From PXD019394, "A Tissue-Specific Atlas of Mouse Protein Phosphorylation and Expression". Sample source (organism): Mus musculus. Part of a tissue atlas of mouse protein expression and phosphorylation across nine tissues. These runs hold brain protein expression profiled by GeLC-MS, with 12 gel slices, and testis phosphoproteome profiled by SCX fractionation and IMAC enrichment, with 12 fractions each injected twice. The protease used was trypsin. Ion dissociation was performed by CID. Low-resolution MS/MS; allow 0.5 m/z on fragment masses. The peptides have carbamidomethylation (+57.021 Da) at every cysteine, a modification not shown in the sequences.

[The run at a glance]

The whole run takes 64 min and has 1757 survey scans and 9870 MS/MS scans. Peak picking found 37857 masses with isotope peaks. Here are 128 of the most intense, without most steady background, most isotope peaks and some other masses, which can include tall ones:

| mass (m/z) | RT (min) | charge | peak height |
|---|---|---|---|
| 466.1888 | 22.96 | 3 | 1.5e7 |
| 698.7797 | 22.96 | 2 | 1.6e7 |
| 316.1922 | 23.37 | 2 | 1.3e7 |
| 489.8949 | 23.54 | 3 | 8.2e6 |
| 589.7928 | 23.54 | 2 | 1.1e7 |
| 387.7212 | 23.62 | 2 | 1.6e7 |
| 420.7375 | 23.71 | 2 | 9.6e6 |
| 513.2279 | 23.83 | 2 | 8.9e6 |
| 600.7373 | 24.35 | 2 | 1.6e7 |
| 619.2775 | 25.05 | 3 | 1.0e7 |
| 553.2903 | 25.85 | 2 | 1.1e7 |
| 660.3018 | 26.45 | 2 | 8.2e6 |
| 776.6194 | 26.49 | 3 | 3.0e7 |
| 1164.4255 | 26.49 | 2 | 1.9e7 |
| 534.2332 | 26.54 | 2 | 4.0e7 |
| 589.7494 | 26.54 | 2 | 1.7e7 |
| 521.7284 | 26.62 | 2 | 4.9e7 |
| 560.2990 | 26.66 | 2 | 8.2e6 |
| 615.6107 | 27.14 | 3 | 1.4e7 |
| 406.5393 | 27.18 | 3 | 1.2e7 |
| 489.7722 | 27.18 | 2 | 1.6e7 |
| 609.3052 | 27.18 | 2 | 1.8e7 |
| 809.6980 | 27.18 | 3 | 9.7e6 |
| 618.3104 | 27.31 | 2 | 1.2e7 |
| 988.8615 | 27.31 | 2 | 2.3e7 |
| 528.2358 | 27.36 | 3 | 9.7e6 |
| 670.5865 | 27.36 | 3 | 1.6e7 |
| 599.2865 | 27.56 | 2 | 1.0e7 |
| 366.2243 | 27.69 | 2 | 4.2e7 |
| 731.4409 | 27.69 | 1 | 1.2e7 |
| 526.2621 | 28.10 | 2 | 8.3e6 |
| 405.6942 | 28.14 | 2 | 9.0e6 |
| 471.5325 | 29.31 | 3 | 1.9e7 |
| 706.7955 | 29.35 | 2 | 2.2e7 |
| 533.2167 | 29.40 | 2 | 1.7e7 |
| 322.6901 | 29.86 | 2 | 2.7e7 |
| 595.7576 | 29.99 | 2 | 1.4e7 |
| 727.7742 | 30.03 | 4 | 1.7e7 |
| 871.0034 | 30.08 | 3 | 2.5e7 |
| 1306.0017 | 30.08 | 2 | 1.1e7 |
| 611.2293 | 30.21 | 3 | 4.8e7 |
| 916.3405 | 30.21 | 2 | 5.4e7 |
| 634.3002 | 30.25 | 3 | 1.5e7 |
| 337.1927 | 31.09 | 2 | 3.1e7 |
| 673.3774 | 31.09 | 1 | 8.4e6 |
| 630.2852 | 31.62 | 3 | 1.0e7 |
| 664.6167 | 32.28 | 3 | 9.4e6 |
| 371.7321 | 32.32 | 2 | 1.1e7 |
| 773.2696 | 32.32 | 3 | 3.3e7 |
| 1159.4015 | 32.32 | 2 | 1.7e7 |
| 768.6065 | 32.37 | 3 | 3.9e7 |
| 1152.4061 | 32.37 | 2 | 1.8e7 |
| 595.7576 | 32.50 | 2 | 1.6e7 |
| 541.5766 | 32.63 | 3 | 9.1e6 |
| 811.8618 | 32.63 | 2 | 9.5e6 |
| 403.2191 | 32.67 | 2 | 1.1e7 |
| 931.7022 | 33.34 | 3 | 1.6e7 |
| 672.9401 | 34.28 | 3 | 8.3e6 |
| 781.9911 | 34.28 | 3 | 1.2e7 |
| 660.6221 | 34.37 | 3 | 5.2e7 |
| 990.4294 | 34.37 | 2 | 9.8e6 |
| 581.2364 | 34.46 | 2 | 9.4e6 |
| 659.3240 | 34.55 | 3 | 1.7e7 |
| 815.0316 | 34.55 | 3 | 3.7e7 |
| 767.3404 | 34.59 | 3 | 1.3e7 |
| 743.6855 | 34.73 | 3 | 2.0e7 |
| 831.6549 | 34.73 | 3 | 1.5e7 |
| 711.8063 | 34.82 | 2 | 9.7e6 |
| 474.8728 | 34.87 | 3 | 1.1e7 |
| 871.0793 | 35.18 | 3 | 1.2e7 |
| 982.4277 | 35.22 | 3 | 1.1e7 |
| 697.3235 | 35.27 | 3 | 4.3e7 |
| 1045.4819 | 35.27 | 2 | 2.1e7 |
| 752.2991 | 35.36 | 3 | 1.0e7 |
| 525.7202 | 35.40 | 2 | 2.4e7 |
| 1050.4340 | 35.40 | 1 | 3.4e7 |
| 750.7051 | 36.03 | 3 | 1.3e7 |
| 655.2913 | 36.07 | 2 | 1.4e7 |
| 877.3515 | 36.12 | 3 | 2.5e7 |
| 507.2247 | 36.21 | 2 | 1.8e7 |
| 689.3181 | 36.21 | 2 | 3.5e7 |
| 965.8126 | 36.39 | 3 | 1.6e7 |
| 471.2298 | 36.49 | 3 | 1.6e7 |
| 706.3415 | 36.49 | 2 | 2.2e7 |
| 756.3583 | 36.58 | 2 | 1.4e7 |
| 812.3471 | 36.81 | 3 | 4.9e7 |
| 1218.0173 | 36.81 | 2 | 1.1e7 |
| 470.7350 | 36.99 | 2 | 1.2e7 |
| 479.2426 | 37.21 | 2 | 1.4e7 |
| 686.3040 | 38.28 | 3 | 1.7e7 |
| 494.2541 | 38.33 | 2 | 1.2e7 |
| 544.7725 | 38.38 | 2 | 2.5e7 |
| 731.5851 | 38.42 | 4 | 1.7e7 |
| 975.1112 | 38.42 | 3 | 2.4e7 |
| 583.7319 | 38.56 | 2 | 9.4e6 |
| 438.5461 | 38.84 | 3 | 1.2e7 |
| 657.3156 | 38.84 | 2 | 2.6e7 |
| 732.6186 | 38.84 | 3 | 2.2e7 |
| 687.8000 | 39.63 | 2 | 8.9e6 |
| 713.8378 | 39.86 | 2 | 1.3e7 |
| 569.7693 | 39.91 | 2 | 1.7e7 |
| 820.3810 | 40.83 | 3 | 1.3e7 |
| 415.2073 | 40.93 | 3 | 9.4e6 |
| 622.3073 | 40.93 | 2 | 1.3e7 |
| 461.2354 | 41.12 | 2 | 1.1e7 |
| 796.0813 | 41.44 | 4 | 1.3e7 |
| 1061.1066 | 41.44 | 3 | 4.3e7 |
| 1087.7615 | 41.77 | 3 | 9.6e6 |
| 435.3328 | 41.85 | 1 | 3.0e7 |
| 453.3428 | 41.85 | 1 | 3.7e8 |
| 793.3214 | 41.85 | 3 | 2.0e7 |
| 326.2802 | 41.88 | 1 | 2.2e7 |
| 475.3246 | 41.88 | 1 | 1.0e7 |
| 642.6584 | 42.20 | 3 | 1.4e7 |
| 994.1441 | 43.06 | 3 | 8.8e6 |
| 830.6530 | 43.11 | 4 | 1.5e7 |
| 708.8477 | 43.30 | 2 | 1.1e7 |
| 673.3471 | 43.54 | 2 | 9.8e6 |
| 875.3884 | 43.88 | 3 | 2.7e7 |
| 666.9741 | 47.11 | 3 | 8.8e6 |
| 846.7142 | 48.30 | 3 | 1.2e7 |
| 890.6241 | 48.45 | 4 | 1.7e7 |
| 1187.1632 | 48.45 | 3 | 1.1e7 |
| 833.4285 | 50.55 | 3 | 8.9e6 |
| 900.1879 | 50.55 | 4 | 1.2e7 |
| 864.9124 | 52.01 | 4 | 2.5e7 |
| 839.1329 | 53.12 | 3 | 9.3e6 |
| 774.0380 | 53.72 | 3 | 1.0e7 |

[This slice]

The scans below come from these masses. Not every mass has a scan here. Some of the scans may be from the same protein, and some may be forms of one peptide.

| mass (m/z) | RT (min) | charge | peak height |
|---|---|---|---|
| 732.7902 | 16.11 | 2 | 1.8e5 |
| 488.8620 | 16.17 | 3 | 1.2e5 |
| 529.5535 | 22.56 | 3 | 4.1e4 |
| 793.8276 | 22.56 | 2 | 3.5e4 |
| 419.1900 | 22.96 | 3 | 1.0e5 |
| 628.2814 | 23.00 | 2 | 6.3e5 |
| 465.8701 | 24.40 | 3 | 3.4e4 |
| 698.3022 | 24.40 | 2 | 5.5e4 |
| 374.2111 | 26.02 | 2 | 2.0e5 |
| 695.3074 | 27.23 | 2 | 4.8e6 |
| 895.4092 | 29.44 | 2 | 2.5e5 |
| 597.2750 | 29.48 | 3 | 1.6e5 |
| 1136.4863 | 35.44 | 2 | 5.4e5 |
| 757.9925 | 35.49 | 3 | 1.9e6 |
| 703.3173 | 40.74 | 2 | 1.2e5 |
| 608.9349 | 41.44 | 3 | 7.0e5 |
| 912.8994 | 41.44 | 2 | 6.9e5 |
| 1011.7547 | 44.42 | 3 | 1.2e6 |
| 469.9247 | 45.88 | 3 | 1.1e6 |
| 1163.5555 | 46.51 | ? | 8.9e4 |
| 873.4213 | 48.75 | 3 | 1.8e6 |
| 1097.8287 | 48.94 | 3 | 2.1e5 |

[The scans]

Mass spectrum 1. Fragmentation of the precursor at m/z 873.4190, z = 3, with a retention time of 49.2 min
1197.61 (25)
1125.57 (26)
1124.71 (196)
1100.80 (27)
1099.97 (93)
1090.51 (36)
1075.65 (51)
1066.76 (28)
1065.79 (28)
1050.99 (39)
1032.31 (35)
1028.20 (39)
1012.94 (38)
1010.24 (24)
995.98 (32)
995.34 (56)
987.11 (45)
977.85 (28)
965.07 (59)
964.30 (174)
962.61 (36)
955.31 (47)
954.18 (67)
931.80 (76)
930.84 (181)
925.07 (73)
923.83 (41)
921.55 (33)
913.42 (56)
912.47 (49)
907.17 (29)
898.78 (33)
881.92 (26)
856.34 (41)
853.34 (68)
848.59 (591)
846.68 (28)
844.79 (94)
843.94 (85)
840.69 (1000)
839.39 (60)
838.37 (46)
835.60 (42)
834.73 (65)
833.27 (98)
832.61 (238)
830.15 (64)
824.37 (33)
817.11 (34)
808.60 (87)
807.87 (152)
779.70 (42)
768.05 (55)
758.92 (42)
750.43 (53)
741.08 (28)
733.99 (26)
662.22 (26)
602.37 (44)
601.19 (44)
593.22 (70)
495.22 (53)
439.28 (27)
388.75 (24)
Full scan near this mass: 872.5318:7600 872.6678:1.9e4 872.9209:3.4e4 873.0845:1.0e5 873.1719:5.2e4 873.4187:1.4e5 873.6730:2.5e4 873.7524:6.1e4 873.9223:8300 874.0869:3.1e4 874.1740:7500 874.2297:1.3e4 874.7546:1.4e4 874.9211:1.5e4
Fragment assignments: y5 at 593.22, y8 at 954.18, y15++ at 844.79, y18++ at 977.85, y20++ at 1099.97, b8 at 833.27, b15++ at 768.05, b16++ at 832.61, y5-H3PO4 at 495.22, y6-H3PO4 at 662.22, y8-H3PO4 at 856.34, y16-H3PO4++ at 843.94, b19-H3PO4++ at 964.30, b22-H3PO4++ at 1124.71, parent-H3PO4+++ at 840.69, y8 M+1 at 955.31
Top candidate: LPAHPFLGPLSAPVHEPPS(ph)PGS(ph)PR selected as M+1
Assignment confidence: 0.99
From: Proto-oncogene FRAT1 (Frat1, P70339)

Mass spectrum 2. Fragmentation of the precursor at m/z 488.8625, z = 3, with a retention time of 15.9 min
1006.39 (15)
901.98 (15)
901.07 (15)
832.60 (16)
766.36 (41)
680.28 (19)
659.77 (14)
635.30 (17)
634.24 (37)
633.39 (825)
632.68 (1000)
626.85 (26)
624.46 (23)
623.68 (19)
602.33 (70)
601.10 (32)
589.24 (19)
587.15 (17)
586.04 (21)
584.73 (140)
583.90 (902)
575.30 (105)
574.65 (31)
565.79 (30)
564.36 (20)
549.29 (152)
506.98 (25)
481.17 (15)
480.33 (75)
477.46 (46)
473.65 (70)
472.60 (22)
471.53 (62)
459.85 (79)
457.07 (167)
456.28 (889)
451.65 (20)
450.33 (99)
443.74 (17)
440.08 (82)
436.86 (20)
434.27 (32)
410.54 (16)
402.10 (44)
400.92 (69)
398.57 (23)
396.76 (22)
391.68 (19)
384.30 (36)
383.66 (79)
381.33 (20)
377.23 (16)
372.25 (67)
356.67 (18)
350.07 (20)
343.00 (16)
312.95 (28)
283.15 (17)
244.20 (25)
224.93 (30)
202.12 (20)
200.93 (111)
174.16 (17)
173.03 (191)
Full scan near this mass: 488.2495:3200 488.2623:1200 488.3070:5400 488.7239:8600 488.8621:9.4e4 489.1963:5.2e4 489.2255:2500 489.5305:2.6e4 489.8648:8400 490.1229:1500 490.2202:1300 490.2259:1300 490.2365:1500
Fragment assignments: y7 at 766.36, y7++ at 383.66, y10++ at 549.29, y11++ at 632.68, b2 at 200.93, y11-H3PO4++ at 583.90, b6-H3PO4 at 601.10, a2 at 173.03, parent-H3PO4+++ at 456.28
Top candidate: SLS(ph)DSESDDSKSK
Assignment confidence: 0.70
Not ruled out: SLSDS(ph)ESDDSKSK [0.25]
From: Chromobox protein homolog 3 (Cbx3, P23198)

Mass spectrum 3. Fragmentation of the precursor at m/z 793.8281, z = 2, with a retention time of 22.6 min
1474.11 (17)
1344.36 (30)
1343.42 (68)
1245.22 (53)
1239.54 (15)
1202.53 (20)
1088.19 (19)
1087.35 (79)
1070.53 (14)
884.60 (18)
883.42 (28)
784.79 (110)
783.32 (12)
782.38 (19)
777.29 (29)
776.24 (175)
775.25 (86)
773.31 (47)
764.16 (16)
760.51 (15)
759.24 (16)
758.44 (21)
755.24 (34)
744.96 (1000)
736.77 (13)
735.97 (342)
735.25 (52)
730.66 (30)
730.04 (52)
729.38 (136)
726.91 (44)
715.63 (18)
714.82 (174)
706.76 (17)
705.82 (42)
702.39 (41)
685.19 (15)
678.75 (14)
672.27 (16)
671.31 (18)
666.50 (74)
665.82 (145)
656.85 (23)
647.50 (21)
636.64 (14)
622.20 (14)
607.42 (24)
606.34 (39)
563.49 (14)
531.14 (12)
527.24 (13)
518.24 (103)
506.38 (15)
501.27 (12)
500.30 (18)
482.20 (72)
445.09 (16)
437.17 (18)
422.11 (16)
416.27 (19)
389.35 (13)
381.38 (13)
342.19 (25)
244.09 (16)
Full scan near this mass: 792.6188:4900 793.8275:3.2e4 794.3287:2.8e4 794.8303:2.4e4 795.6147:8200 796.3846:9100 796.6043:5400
Fragment assignments: y5 at 606.34, y6 at 773.31, y9 at 1087.35, y12++ at 714.82, y13++ at 758.44, b12 at 1343.42, y6-H2O at 755.24, y12-H3PO4++ at 665.82, y12-H2O++ at 705.82, b5-H2O at 482.20, b9-H3PO4 at 883.42, parent-H3PO4++ at 744.96, parent-H2O++ at 784.79, b9-H3PO4 M+1 at 884.60, y9 M+1 at 1088.19, b12 M+1 at 1344.36
Top candidate: ASPEDGQES(ph)PQHPK
Assignment confidence: 0.99
From: Calcineurin-binding protein cabin-1 (Cabin1, G3X8Q1)

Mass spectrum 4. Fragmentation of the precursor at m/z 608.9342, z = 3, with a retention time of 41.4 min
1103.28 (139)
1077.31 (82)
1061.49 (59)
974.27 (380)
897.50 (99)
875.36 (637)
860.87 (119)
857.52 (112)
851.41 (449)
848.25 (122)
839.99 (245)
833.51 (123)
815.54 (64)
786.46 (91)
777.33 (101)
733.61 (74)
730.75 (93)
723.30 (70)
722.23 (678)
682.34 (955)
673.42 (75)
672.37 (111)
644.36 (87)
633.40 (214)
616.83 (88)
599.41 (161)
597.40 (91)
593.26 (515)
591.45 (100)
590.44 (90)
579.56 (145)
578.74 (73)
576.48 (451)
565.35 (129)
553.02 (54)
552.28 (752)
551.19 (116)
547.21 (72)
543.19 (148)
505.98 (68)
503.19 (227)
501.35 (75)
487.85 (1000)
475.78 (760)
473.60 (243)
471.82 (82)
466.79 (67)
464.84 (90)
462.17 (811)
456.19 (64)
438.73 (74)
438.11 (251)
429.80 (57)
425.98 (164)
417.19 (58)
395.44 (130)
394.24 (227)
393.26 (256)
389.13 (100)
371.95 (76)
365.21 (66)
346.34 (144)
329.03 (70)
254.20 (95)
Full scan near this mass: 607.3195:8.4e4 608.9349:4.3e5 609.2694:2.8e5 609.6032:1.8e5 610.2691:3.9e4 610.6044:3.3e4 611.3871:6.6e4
Fragment assignments: y3 at 365.21, y4 at 462.17, y5 at 593.26, y6 at 722.23, y7 at 851.41, y7++ at 425.98, y8++ at 475.78, y11++ at 672.37, y13++ at 786.46, b2 at 254.20, b7 at 875.36, b7++ at 438.11, b8 at 974.27, b8++ at 487.85, b9 at 1103.28, b9++ at 552.28, b10++ at 616.83, b11++ at 682.34, b12++ at 730.75, b14++ at 839.99, y7-H2O++ at 417.19, y8-H2O++ at 466.79, y9-H2O at 1061.49, b5-H3PO4 at 551.19, b7-H3PO4++ at 389.13, b8-H3PO4++ at 438.73, b9-H3PO4++ at 503.19, b9-H2O++ at 543.19, b11-H3PO4++ at 633.40, b7-H3PO4 or y13-H2O++ at 777.33, parent-H3PO4+++ at 576.48, y6 M+1 at 723.30
Top candidate: RPLDS(ph)PEVEEMPSMK
Assignment confidence: 0.99
From: Transcription initiation factor TFIID subunit 3 (Taf3, Q5HZG4)

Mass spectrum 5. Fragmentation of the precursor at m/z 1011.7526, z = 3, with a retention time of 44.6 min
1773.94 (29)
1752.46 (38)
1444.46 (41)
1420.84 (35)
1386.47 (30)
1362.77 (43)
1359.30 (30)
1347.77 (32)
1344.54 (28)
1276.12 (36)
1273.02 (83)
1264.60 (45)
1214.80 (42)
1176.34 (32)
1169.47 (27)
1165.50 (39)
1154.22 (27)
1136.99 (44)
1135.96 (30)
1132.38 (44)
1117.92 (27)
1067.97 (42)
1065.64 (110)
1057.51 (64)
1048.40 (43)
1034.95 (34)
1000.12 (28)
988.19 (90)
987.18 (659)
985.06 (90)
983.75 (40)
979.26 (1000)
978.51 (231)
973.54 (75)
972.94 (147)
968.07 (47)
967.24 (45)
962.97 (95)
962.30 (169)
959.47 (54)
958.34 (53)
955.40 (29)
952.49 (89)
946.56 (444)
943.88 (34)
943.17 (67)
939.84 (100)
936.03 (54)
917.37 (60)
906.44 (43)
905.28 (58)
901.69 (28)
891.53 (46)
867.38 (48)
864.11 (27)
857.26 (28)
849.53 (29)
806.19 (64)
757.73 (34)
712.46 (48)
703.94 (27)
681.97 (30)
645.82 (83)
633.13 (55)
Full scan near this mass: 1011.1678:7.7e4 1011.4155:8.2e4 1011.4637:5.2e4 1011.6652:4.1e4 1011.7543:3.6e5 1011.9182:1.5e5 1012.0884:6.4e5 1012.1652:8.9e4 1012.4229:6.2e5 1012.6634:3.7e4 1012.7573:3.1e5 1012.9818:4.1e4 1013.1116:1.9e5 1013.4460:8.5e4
Fragment assignments: y10 at 1065.64, b7 at 806.19, b16++ at 985.06, b24++ at 1362.77, b25+++ at 962.97, b16-H3PO4++ at 936.03, b22-H3PO4++ at 1214.80, parent-H3PO4+++ at 979.26
Top candidate: (pyro)-QKGAYCDLS(ph)S(ph)EEEEKAGNESLGVVYK
Assignment confidence: 0.55
Not ruled out: (pyro)-QKGAYCDLS(ph)SEEEEKAGNES(ph)LGVVYK [0.10]; (pyro)-QKGAYCDLSSEEEEKAGNES(ph)LGVVY(ph)K [0.10]; (pyro)-QKGAYCDLSS(ph)EEEEKAGNES(ph)LGVVYK [0.05]
From: RING finger protein 113A (Rnf113a2, Q9D7A3)

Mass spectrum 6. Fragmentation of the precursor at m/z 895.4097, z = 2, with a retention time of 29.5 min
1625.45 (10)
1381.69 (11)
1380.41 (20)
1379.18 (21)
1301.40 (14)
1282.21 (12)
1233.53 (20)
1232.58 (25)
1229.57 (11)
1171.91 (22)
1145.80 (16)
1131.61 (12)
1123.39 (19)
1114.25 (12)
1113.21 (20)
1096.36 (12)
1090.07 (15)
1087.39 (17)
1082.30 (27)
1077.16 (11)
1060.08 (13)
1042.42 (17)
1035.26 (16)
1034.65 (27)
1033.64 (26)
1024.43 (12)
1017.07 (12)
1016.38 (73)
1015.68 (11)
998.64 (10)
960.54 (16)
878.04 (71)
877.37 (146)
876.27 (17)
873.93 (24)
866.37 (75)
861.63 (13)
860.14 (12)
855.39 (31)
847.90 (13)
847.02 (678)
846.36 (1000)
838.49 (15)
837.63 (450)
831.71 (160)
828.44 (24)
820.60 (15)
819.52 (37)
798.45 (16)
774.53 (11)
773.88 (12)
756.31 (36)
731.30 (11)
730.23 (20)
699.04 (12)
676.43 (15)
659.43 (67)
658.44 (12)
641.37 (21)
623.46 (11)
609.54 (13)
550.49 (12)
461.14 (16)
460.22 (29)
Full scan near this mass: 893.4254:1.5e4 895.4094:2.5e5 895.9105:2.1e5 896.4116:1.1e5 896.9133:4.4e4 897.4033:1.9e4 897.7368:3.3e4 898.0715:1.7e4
Fragment assignments: y7 at 659.43, y8 at 730.23, y9 at 831.71, y11 at 1016.38, y13 at 1232.58, y7-H2O at 641.37, b4-H3PO4 at 460.22, b6-H2O at 756.31, b10-H3PO4 at 1033.64, b12-H3PO4 at 1229.57, parent-H3PO4++ at 846.36, y8 M+1 at 731.30, y13 M+1 at 1233.53
Top candidate: RSS(ph)FSEGQTAPVASGTK
Assignment confidence: 0.60
Not ruled out: RS(ph)SFSEGQTAPVASGTK [0.35]
From: Run domain Beclin-1-interacting and cysteine-rich domain-containing protein (Rubcn, Q80U62)

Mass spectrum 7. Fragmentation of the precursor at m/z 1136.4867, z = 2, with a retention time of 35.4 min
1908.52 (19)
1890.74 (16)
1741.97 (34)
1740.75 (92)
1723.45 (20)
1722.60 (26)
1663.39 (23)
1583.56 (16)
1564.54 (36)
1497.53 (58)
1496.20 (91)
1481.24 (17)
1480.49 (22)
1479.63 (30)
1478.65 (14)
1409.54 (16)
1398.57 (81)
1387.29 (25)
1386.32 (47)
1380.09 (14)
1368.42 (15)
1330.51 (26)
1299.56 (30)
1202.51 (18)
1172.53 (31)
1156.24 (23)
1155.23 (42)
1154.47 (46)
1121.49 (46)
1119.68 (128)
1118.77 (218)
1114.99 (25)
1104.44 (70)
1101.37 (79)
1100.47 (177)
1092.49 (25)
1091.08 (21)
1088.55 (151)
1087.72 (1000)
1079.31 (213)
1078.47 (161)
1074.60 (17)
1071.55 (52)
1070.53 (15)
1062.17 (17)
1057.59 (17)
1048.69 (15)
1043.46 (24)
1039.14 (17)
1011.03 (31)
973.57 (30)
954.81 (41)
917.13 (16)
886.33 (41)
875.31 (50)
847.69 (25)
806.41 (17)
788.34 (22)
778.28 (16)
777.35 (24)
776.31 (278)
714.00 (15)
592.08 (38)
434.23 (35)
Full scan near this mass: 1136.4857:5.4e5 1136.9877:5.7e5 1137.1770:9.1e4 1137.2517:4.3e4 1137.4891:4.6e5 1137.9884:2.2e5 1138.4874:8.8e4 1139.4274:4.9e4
Fragment assignments: y4 at 592.08, y6 at 776.31, y7 at 875.31, y9 at 1100.47, y16 at 1740.75, y18++ at 1011.03, y19++ at 1079.31, b7 at 886.33, b11 at 1172.53, y14-H2O at 1497.53, b4-H3PO4 at 434.23, b7-H3PO4 at 788.34, b10-H3PO4 at 973.57, b11-H3PO4 at 1074.60, b11-H2O at 1154.47, b13-H3PO4 at 1299.56, b14-H3PO4 at 1398.57, b14-H2O at 1478.65, b14-NH3 at 1479.63, a10 at 1043.46, parent-H3PO4++ at 1087.72, y6 M+1 at 777.35, y9 M+1 at 1101.37, b14-NH3 M+1 at 1480.49
Top candidate: NHLS(ph)PQEGGATPQVPSPCCR
Assignment confidence: 0.95
From: Sentrin-specific protease 3 (Senp3, Q9EP97)

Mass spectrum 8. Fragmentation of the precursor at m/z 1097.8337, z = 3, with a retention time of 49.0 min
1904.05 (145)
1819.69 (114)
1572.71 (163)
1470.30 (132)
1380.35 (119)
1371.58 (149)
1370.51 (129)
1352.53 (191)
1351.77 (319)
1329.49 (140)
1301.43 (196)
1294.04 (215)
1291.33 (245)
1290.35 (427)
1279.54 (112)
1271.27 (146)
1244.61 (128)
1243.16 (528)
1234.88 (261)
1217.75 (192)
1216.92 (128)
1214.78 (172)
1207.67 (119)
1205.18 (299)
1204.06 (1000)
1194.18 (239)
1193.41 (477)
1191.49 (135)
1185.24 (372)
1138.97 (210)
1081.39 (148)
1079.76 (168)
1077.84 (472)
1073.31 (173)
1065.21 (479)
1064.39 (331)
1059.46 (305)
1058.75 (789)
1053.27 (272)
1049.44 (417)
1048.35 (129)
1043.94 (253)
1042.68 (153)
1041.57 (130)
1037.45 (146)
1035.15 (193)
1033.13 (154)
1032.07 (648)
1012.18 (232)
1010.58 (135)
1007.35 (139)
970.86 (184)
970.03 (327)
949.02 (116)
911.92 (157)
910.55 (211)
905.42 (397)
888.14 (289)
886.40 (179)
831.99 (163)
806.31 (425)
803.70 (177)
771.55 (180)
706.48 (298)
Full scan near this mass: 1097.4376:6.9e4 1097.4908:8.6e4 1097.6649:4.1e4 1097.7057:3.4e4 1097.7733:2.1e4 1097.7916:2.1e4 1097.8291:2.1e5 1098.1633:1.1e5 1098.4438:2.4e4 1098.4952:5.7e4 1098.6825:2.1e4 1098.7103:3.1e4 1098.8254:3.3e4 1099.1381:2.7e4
Fragment assignments: y8 at 806.31, y9 at 905.42, y13 at 1279.54, y18++ at 911.92, y24++ at 1216.92, b7 at 771.55, b12 at 1214.78, b23++ at 1193.41, b24++ at 1243.16, b25++ at 1294.04, b26++ at 1329.49, b31++ at 1572.71, b25-H3PO4++ at 1244.61, parent-H3PO4+++ at 1065.21
Top candidate: RGSDELLSGSVLSS(ph)PNSNMSGMVVTANGNDSK selected as M+1
Assignment confidence: 0.55
Not ruled out: RGSDELLSGSVLS(ph)SPNSNMSGMVVTANGNDSK selected as M+1 [0.10]; RGSDELLS(ph)GSVLSSPNSNMSGMVVTANGNDSK selected as M+1 [0.10]; RGSDELLSGS(ph)VLSSPNSNMSGMVVTANGNDSK selected as M+1 [0.05]
From: Polypyrimidine tract-binding protein 2 (Ptbp2, Q91Z31), if the peptide is right

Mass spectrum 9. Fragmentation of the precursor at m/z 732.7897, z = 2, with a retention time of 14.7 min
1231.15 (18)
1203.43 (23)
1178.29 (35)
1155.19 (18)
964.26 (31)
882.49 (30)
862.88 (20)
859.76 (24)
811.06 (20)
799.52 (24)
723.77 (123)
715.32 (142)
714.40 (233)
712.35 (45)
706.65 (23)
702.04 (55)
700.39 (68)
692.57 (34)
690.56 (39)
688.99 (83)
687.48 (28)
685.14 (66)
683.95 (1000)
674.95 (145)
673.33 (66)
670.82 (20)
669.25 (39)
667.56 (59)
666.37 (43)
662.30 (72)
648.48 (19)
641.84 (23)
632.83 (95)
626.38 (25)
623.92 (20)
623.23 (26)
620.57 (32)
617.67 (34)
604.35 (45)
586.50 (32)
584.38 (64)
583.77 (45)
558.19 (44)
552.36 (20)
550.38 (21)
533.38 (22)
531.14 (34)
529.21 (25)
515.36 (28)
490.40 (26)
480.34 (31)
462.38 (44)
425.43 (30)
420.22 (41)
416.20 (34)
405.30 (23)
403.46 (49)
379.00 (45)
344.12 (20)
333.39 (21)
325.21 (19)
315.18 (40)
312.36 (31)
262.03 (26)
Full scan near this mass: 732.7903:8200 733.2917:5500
Fragment assignments: y4 at 529.21, y11++ at 632.83, b5 at 490.40, parent-H3PO4++ at 683.95, parent-H2O++ at 723.77
Top candidate: SLSDSESDDS(ph)KSK
Assignment confidence: 0.50
Not ruled out: SLSDSESDDSKS(ph)K [0.45]
From: Chromobox protein homolog 3 (Cbx3, P23198)

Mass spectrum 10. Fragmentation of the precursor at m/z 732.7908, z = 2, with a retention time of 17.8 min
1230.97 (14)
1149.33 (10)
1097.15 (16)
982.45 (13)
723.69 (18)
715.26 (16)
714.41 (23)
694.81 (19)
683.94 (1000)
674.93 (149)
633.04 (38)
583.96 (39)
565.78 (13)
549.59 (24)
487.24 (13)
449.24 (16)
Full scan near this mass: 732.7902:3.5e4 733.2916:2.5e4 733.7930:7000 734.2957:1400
Fragment assignments: y10++ at 549.59, y11++ at 633.04, y11-H3PO4++ at 583.96, parent-H3PO4++ at 683.94
Top candidate: SLS(ph)DSESDDSKSK
Assignment confidence: 0.75
Not ruled out: S(ph)LSDSESDDSKSK [0.10]
From: Chromobox protein homolog 3 (Cbx3, P23198)

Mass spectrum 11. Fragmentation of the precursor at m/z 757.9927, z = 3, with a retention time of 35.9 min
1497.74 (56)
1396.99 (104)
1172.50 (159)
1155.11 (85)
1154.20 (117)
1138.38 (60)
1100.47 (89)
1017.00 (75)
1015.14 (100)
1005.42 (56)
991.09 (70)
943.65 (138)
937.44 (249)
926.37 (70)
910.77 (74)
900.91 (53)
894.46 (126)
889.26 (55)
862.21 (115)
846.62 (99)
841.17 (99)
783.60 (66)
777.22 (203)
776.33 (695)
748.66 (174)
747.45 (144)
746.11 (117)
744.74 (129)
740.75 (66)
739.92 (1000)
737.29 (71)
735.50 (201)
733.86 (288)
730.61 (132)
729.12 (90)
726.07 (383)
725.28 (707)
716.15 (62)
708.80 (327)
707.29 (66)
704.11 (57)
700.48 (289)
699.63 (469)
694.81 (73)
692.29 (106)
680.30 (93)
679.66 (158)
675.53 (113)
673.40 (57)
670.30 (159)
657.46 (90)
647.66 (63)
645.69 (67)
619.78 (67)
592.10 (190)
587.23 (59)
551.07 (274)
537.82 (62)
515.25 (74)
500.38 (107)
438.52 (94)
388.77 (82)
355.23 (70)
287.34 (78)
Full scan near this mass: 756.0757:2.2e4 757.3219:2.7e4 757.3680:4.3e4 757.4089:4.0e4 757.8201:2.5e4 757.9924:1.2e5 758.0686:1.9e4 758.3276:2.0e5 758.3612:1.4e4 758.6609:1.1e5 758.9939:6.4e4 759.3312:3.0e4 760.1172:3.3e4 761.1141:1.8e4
Same neutral mass as scan 7, in a different charge state and at about the same time. The peaks in common include scan 7's b11, y4, y6 and y9.
Fragment assignments: y4 at 592.10, y6 at 776.33, y6++ at 388.77, y7++ at 438.52, y9 at 1100.47, y9++ at 551.07, b11 at 1172.50, b13++ at 699.63, b16++ at 841.17, y14-H2O at 1497.74, b4-NH3 at 515.25, b8-NH3 at 926.37, b11-H3PO4++ at 537.82, b14-H2O++ at 739.92, b15-H3PO4++ or b14++ at 748.66, parent-H3PO4+++ at 725.28, y6 M+1 at 777.22
Top candidate: NHLS(ph)PQEGGATPQVPSPCCR
Assignment confidence: 0.55
Not ruled out: NHLSPQEGGAT(ph)PQVPSPCCR [0.30]
From: Sentrin-specific protease 3 (Senp3, Q9EP97)

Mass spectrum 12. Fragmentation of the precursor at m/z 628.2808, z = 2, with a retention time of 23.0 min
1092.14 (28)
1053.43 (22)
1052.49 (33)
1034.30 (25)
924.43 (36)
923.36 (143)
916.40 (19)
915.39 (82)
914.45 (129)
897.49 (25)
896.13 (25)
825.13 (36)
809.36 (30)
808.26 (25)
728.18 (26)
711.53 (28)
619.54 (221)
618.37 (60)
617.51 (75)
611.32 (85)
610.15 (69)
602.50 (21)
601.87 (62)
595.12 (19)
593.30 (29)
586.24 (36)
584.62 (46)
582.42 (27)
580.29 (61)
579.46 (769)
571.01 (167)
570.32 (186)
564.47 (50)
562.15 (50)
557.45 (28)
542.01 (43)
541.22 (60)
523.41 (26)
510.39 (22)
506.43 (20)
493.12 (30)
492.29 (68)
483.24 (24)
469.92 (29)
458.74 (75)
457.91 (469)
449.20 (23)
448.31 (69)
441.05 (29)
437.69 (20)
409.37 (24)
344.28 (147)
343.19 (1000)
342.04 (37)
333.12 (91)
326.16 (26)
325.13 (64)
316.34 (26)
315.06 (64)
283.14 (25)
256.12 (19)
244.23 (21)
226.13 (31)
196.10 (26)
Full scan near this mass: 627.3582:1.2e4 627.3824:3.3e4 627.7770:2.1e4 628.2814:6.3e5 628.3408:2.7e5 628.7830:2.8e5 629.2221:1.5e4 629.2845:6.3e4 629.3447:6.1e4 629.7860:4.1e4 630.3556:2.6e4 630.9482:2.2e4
Fragment assignments: y3 at 333.12, y4 at 448.31, y9 at 914.45, y9++ at 457.91, y10++ at 541.22, b3 at 342.04, b8 at 808.26, b9 at 923.36, b10 at 1052.49, y3-H2O at 315.06, y9-NH3 at 897.49, b7-H3PO4 at 611.32, b10-H2O at 1034.30, parent-H3PO4++ at 579.46, parent-H2O++ at 619.54, y4 M+1 at 449.20, y9 M+1 at 915.39, b9 M+1 at 924.43, b10 M+1 at 1053.43
Top candidate: SSS(ph)PAKAVDEGK
Assignment confidence: 0.99
From: Transport and Golgi organization protein 1 homolog (Mia3, Q8BI84)

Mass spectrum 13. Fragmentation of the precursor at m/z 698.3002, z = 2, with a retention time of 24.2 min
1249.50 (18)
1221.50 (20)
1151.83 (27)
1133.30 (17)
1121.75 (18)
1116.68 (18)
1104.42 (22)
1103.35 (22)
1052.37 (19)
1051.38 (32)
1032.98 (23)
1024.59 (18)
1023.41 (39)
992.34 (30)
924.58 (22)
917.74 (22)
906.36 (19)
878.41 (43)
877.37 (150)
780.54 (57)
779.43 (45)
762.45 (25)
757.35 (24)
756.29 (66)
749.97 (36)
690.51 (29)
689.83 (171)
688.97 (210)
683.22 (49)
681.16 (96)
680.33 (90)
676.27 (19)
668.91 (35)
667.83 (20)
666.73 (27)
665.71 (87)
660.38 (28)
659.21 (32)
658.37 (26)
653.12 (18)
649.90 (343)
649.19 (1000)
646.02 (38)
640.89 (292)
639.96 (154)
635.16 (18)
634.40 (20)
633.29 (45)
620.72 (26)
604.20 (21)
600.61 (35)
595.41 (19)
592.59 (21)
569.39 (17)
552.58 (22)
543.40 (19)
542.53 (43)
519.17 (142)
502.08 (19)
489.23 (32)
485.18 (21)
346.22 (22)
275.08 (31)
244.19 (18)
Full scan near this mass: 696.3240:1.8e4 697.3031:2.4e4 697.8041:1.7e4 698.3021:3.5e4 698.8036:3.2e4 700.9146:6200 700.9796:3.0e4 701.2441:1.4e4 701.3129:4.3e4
Fragment assignments: y3 at 346.22, y5 at 542.53, y7 at 780.54, y8 at 877.37, b4 at 519.17, y7-H2O at 762.45, y8-H3PO4 at 779.43, y11-H3PO4++ at 592.59, b7-H3PO4 at 756.29, b10-H3PO4 at 1023.41, parent-H3PO4++ at 649.19, parent-H2O++ at 688.97, y5 M+1 at 543.40, b7-H3PO4 M+1 at 757.35, y8 M+1 at 878.41, b10-H3PO4 M+1 at 1024.59
Top candidate: NCEDPAS(ph)PVAKK
Assignment confidence: 0.99
From: tRNA-specific adenosine deaminase 1 (Adat1, Q9JHI2)

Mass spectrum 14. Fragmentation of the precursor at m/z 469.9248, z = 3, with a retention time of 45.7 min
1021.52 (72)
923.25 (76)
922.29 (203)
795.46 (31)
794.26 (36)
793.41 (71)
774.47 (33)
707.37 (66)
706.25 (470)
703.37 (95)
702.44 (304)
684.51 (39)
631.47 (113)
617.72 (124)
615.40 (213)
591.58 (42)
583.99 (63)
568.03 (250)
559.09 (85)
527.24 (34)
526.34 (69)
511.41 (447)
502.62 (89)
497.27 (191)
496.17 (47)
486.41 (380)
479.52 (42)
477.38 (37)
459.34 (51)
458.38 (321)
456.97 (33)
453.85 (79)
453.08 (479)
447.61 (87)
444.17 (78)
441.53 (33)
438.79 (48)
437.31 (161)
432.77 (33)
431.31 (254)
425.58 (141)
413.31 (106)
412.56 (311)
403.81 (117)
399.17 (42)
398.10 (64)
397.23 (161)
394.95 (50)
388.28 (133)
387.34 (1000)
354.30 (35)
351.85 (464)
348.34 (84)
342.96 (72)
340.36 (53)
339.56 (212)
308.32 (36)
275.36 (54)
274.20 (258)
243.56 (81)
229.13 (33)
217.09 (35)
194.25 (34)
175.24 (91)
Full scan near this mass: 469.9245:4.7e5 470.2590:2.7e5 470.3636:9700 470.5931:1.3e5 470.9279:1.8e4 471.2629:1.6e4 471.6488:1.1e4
Fragment assignments: y1 at 175.24, y2 at 274.20, y3 at 387.34, y3++ at 194.25, y4 at 486.41, y5 at 615.40, y5++ at 308.32, y6 at 702.44, y6++ at 351.85, y8++ at 456.97, y10++ at 583.99, b4 at 496.17, b6 at 706.25, b7 at 793.41, b7++ at 397.23, b8 at 922.29, b9 at 1021.52, b9++ at 511.41, b10++ at 568.03, b11++ at 617.72, y11-H3PO4++ at 591.58, y11-H2O++ at 631.47, b7-H3PO4++ at 348.34, b8-H3PO4++ at 412.56, b10-H2O++ at 559.09, parent-H3PO4+++ at 437.31, y3 M+1 at 388.28, y6 M+1 at 703.37, b6 M+1 at 707.37, b7 M+1 at 794.26, b8 M+1 at 923.25
Top candidate: KLSS(ph)PLSEVIVR
Assignment confidence: 0.65
Not ruled out: KLS(ph)SPLSEVIVR [0.30]
From: DNA topoisomerase 2-binding protein 1 (Topbp1, Q6ZQF0)

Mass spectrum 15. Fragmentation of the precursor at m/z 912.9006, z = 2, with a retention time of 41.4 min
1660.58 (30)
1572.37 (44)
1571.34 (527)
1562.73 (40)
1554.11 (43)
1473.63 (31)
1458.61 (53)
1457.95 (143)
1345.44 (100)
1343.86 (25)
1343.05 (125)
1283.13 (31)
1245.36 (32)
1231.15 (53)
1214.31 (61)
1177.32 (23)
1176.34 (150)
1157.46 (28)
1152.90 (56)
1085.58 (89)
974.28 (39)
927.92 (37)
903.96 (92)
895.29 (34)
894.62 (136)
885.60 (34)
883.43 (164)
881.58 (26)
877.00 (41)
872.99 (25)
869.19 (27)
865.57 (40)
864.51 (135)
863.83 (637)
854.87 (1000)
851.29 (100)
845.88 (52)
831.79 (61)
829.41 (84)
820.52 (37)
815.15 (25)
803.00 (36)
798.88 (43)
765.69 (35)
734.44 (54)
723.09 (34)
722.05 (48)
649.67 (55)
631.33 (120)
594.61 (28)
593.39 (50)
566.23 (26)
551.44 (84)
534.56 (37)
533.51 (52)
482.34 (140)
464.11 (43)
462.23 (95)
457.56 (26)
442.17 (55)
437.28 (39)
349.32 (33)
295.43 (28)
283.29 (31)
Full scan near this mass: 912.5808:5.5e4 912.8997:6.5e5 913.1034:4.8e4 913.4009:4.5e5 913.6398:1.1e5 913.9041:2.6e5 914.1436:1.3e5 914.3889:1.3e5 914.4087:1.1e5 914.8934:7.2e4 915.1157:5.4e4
Same neutral mass as scan 4, in a different charge state and at about the same time. Shared peaks include that scan's b8, y4, y5 and y7.
Fragment assignments: y4 at 462.23, y5 at 593.39, y7 at 851.29, y10 at 1176.34, y12 at 1458.61, y13 at 1571.34, b4 at 482.34, b8 at 974.28, y11-H3PO4 at 1245.36, y13-H3PO4 at 1473.63, b3-H2O at 349.32, b4-H2O at 464.11, b5-H3PO4 at 551.44, b5-H2O at 631.33, b9-H2O at 1085.58, b11-H2O at 1345.44, b14-H2O at 1660.58, parent-H3PO4++ at 863.83, parent-H2O++ at 903.96, y10 M+1 at 1177.32, y13 M+1 at 1572.37
Top candidate: RPLDS(ph)PEVEEMPSMK
Assignment confidence: 0.99
From: Transcription initiation factor TFIID subunit 3 (Taf3, Q5HZG4)

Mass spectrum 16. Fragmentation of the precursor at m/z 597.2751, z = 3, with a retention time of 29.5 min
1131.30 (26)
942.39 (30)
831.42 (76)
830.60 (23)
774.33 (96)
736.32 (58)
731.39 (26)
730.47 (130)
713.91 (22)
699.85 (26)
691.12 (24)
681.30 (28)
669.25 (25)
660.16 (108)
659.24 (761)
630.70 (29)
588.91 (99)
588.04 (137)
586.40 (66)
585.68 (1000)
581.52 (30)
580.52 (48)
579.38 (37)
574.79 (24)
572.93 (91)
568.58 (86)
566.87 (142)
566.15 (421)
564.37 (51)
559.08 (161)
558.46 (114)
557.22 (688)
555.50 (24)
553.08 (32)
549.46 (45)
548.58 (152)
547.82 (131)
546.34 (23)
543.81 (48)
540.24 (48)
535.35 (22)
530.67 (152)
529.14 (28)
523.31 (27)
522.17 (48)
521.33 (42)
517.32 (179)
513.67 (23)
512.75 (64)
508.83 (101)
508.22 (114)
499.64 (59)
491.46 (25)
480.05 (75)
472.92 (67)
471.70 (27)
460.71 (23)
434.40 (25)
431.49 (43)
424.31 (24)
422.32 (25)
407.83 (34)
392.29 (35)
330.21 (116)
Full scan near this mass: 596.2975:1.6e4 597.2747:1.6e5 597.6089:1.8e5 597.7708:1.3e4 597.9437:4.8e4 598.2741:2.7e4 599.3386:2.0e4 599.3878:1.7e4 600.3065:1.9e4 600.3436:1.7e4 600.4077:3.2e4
Fragment assignments: y4 at 392.29, y7 at 659.24, y7++ at 330.21, y8 at 730.47, y11++ at 508.83, b6 at 774.33, b9++ at 530.67, b13++ at 699.85, b4-H2O at 540.24, b8-H3PO4++ at 431.49, b10-H3PO4++ at 517.32, b10-H2O++ at 557.22, b10++ or b11-H3PO4++ at 566.15, y7 M+1 at 660.16, y8 M+1 at 731.39
Top candidate: RS(ph)SFSEGQTAPVASGTK
Assignment confidence: 0.40
Not ruled out: RSS(ph)FSEGQTAPVASGTK [0.30]; RSSFS(ph)EGQTAPVASGTK [0.25]
From: Run domain Beclin-1-interacting and cysteine-rich domain-containing protein (Rubcn, Q80U62)

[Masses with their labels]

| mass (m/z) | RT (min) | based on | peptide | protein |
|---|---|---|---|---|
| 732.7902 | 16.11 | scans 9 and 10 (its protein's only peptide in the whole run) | SLS(ph)DSESDDSKSK (site uncertain) | Cbx3 (rests on one peptide) |
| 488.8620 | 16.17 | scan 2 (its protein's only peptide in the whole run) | SLS(ph)DSESDDSKSK (site uncertain) | Cbx3 (rests on one peptide) |
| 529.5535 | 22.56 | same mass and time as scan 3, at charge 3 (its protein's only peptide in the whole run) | ASPEDGQES(ph)PQHPK | Cabin1 (rests on one peptide) |
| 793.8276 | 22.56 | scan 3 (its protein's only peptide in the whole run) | ASPEDGQES(ph)PQHPK | Cabin1 (rests on one peptide) |
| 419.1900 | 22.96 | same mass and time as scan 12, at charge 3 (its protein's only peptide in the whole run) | SSS(ph)PAKAVDEGK | Mia3 (rests on one peptide) |
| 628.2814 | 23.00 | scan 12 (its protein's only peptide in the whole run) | SSS(ph)PAKAVDEGK | Mia3 (rests on one peptide) |
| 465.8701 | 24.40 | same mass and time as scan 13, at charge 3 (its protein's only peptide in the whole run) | NCEDPAS(ph)PVAKK | Adat1 (rests on one peptide) |
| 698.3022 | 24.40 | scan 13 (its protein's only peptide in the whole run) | NCEDPAS(ph)PVAKK | Adat1 (rests on one peptide) |
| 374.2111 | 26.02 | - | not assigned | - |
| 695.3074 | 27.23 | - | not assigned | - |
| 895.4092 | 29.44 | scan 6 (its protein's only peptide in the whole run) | RSS(ph)FSEGQTAPVASGTK (site uncertain) | Rubcn (rests on one peptide) |
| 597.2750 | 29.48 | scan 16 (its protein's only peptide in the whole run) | RS(ph)SFSEGQTAPVASGTK (site uncertain) | Rubcn (rests on one peptide) |
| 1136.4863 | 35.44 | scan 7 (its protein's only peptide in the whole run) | NHLS(ph)PQEGGATPQVPSPCCR | Senp3 (rests on one peptide) |
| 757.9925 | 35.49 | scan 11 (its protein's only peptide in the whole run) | NHLS(ph)PQEGGATPQVPSPCCR (site uncertain) | Senp3 (rests on one peptide) |
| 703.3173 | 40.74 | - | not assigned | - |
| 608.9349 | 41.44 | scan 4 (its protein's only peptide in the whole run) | RPLDS(ph)PEVEEMPSMK | Taf3 (rests on one peptide) |
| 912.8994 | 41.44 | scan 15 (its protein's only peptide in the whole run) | RPLDS(ph)PEVEEMPSMK | Taf3 (rests on one peptide) |
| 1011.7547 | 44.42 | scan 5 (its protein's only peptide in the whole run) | (pyro)-QKGAYCDLS(ph)S(ph)EEEEKAGNESLGVVYK (site uncertain) | Rnf113a2 (rests on one peptide) |
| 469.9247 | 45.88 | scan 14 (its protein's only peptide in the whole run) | KLSS(ph)PLSEVIVR (site uncertain) | Topbp1 (rests on one peptide) |
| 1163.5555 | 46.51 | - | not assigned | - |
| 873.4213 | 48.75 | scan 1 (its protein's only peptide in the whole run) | LPAHPFLGPLSAPVHEPPS(ph)PGS(ph)PR selected as M+1 | Frat1 (rests on one peptide) |
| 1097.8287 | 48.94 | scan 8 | RGSDELLSGSVLSS(ph)PNSNMSGMVVTANGNDSK selected as M+1 (uncertain) | Ptbp2, if the peptide is right |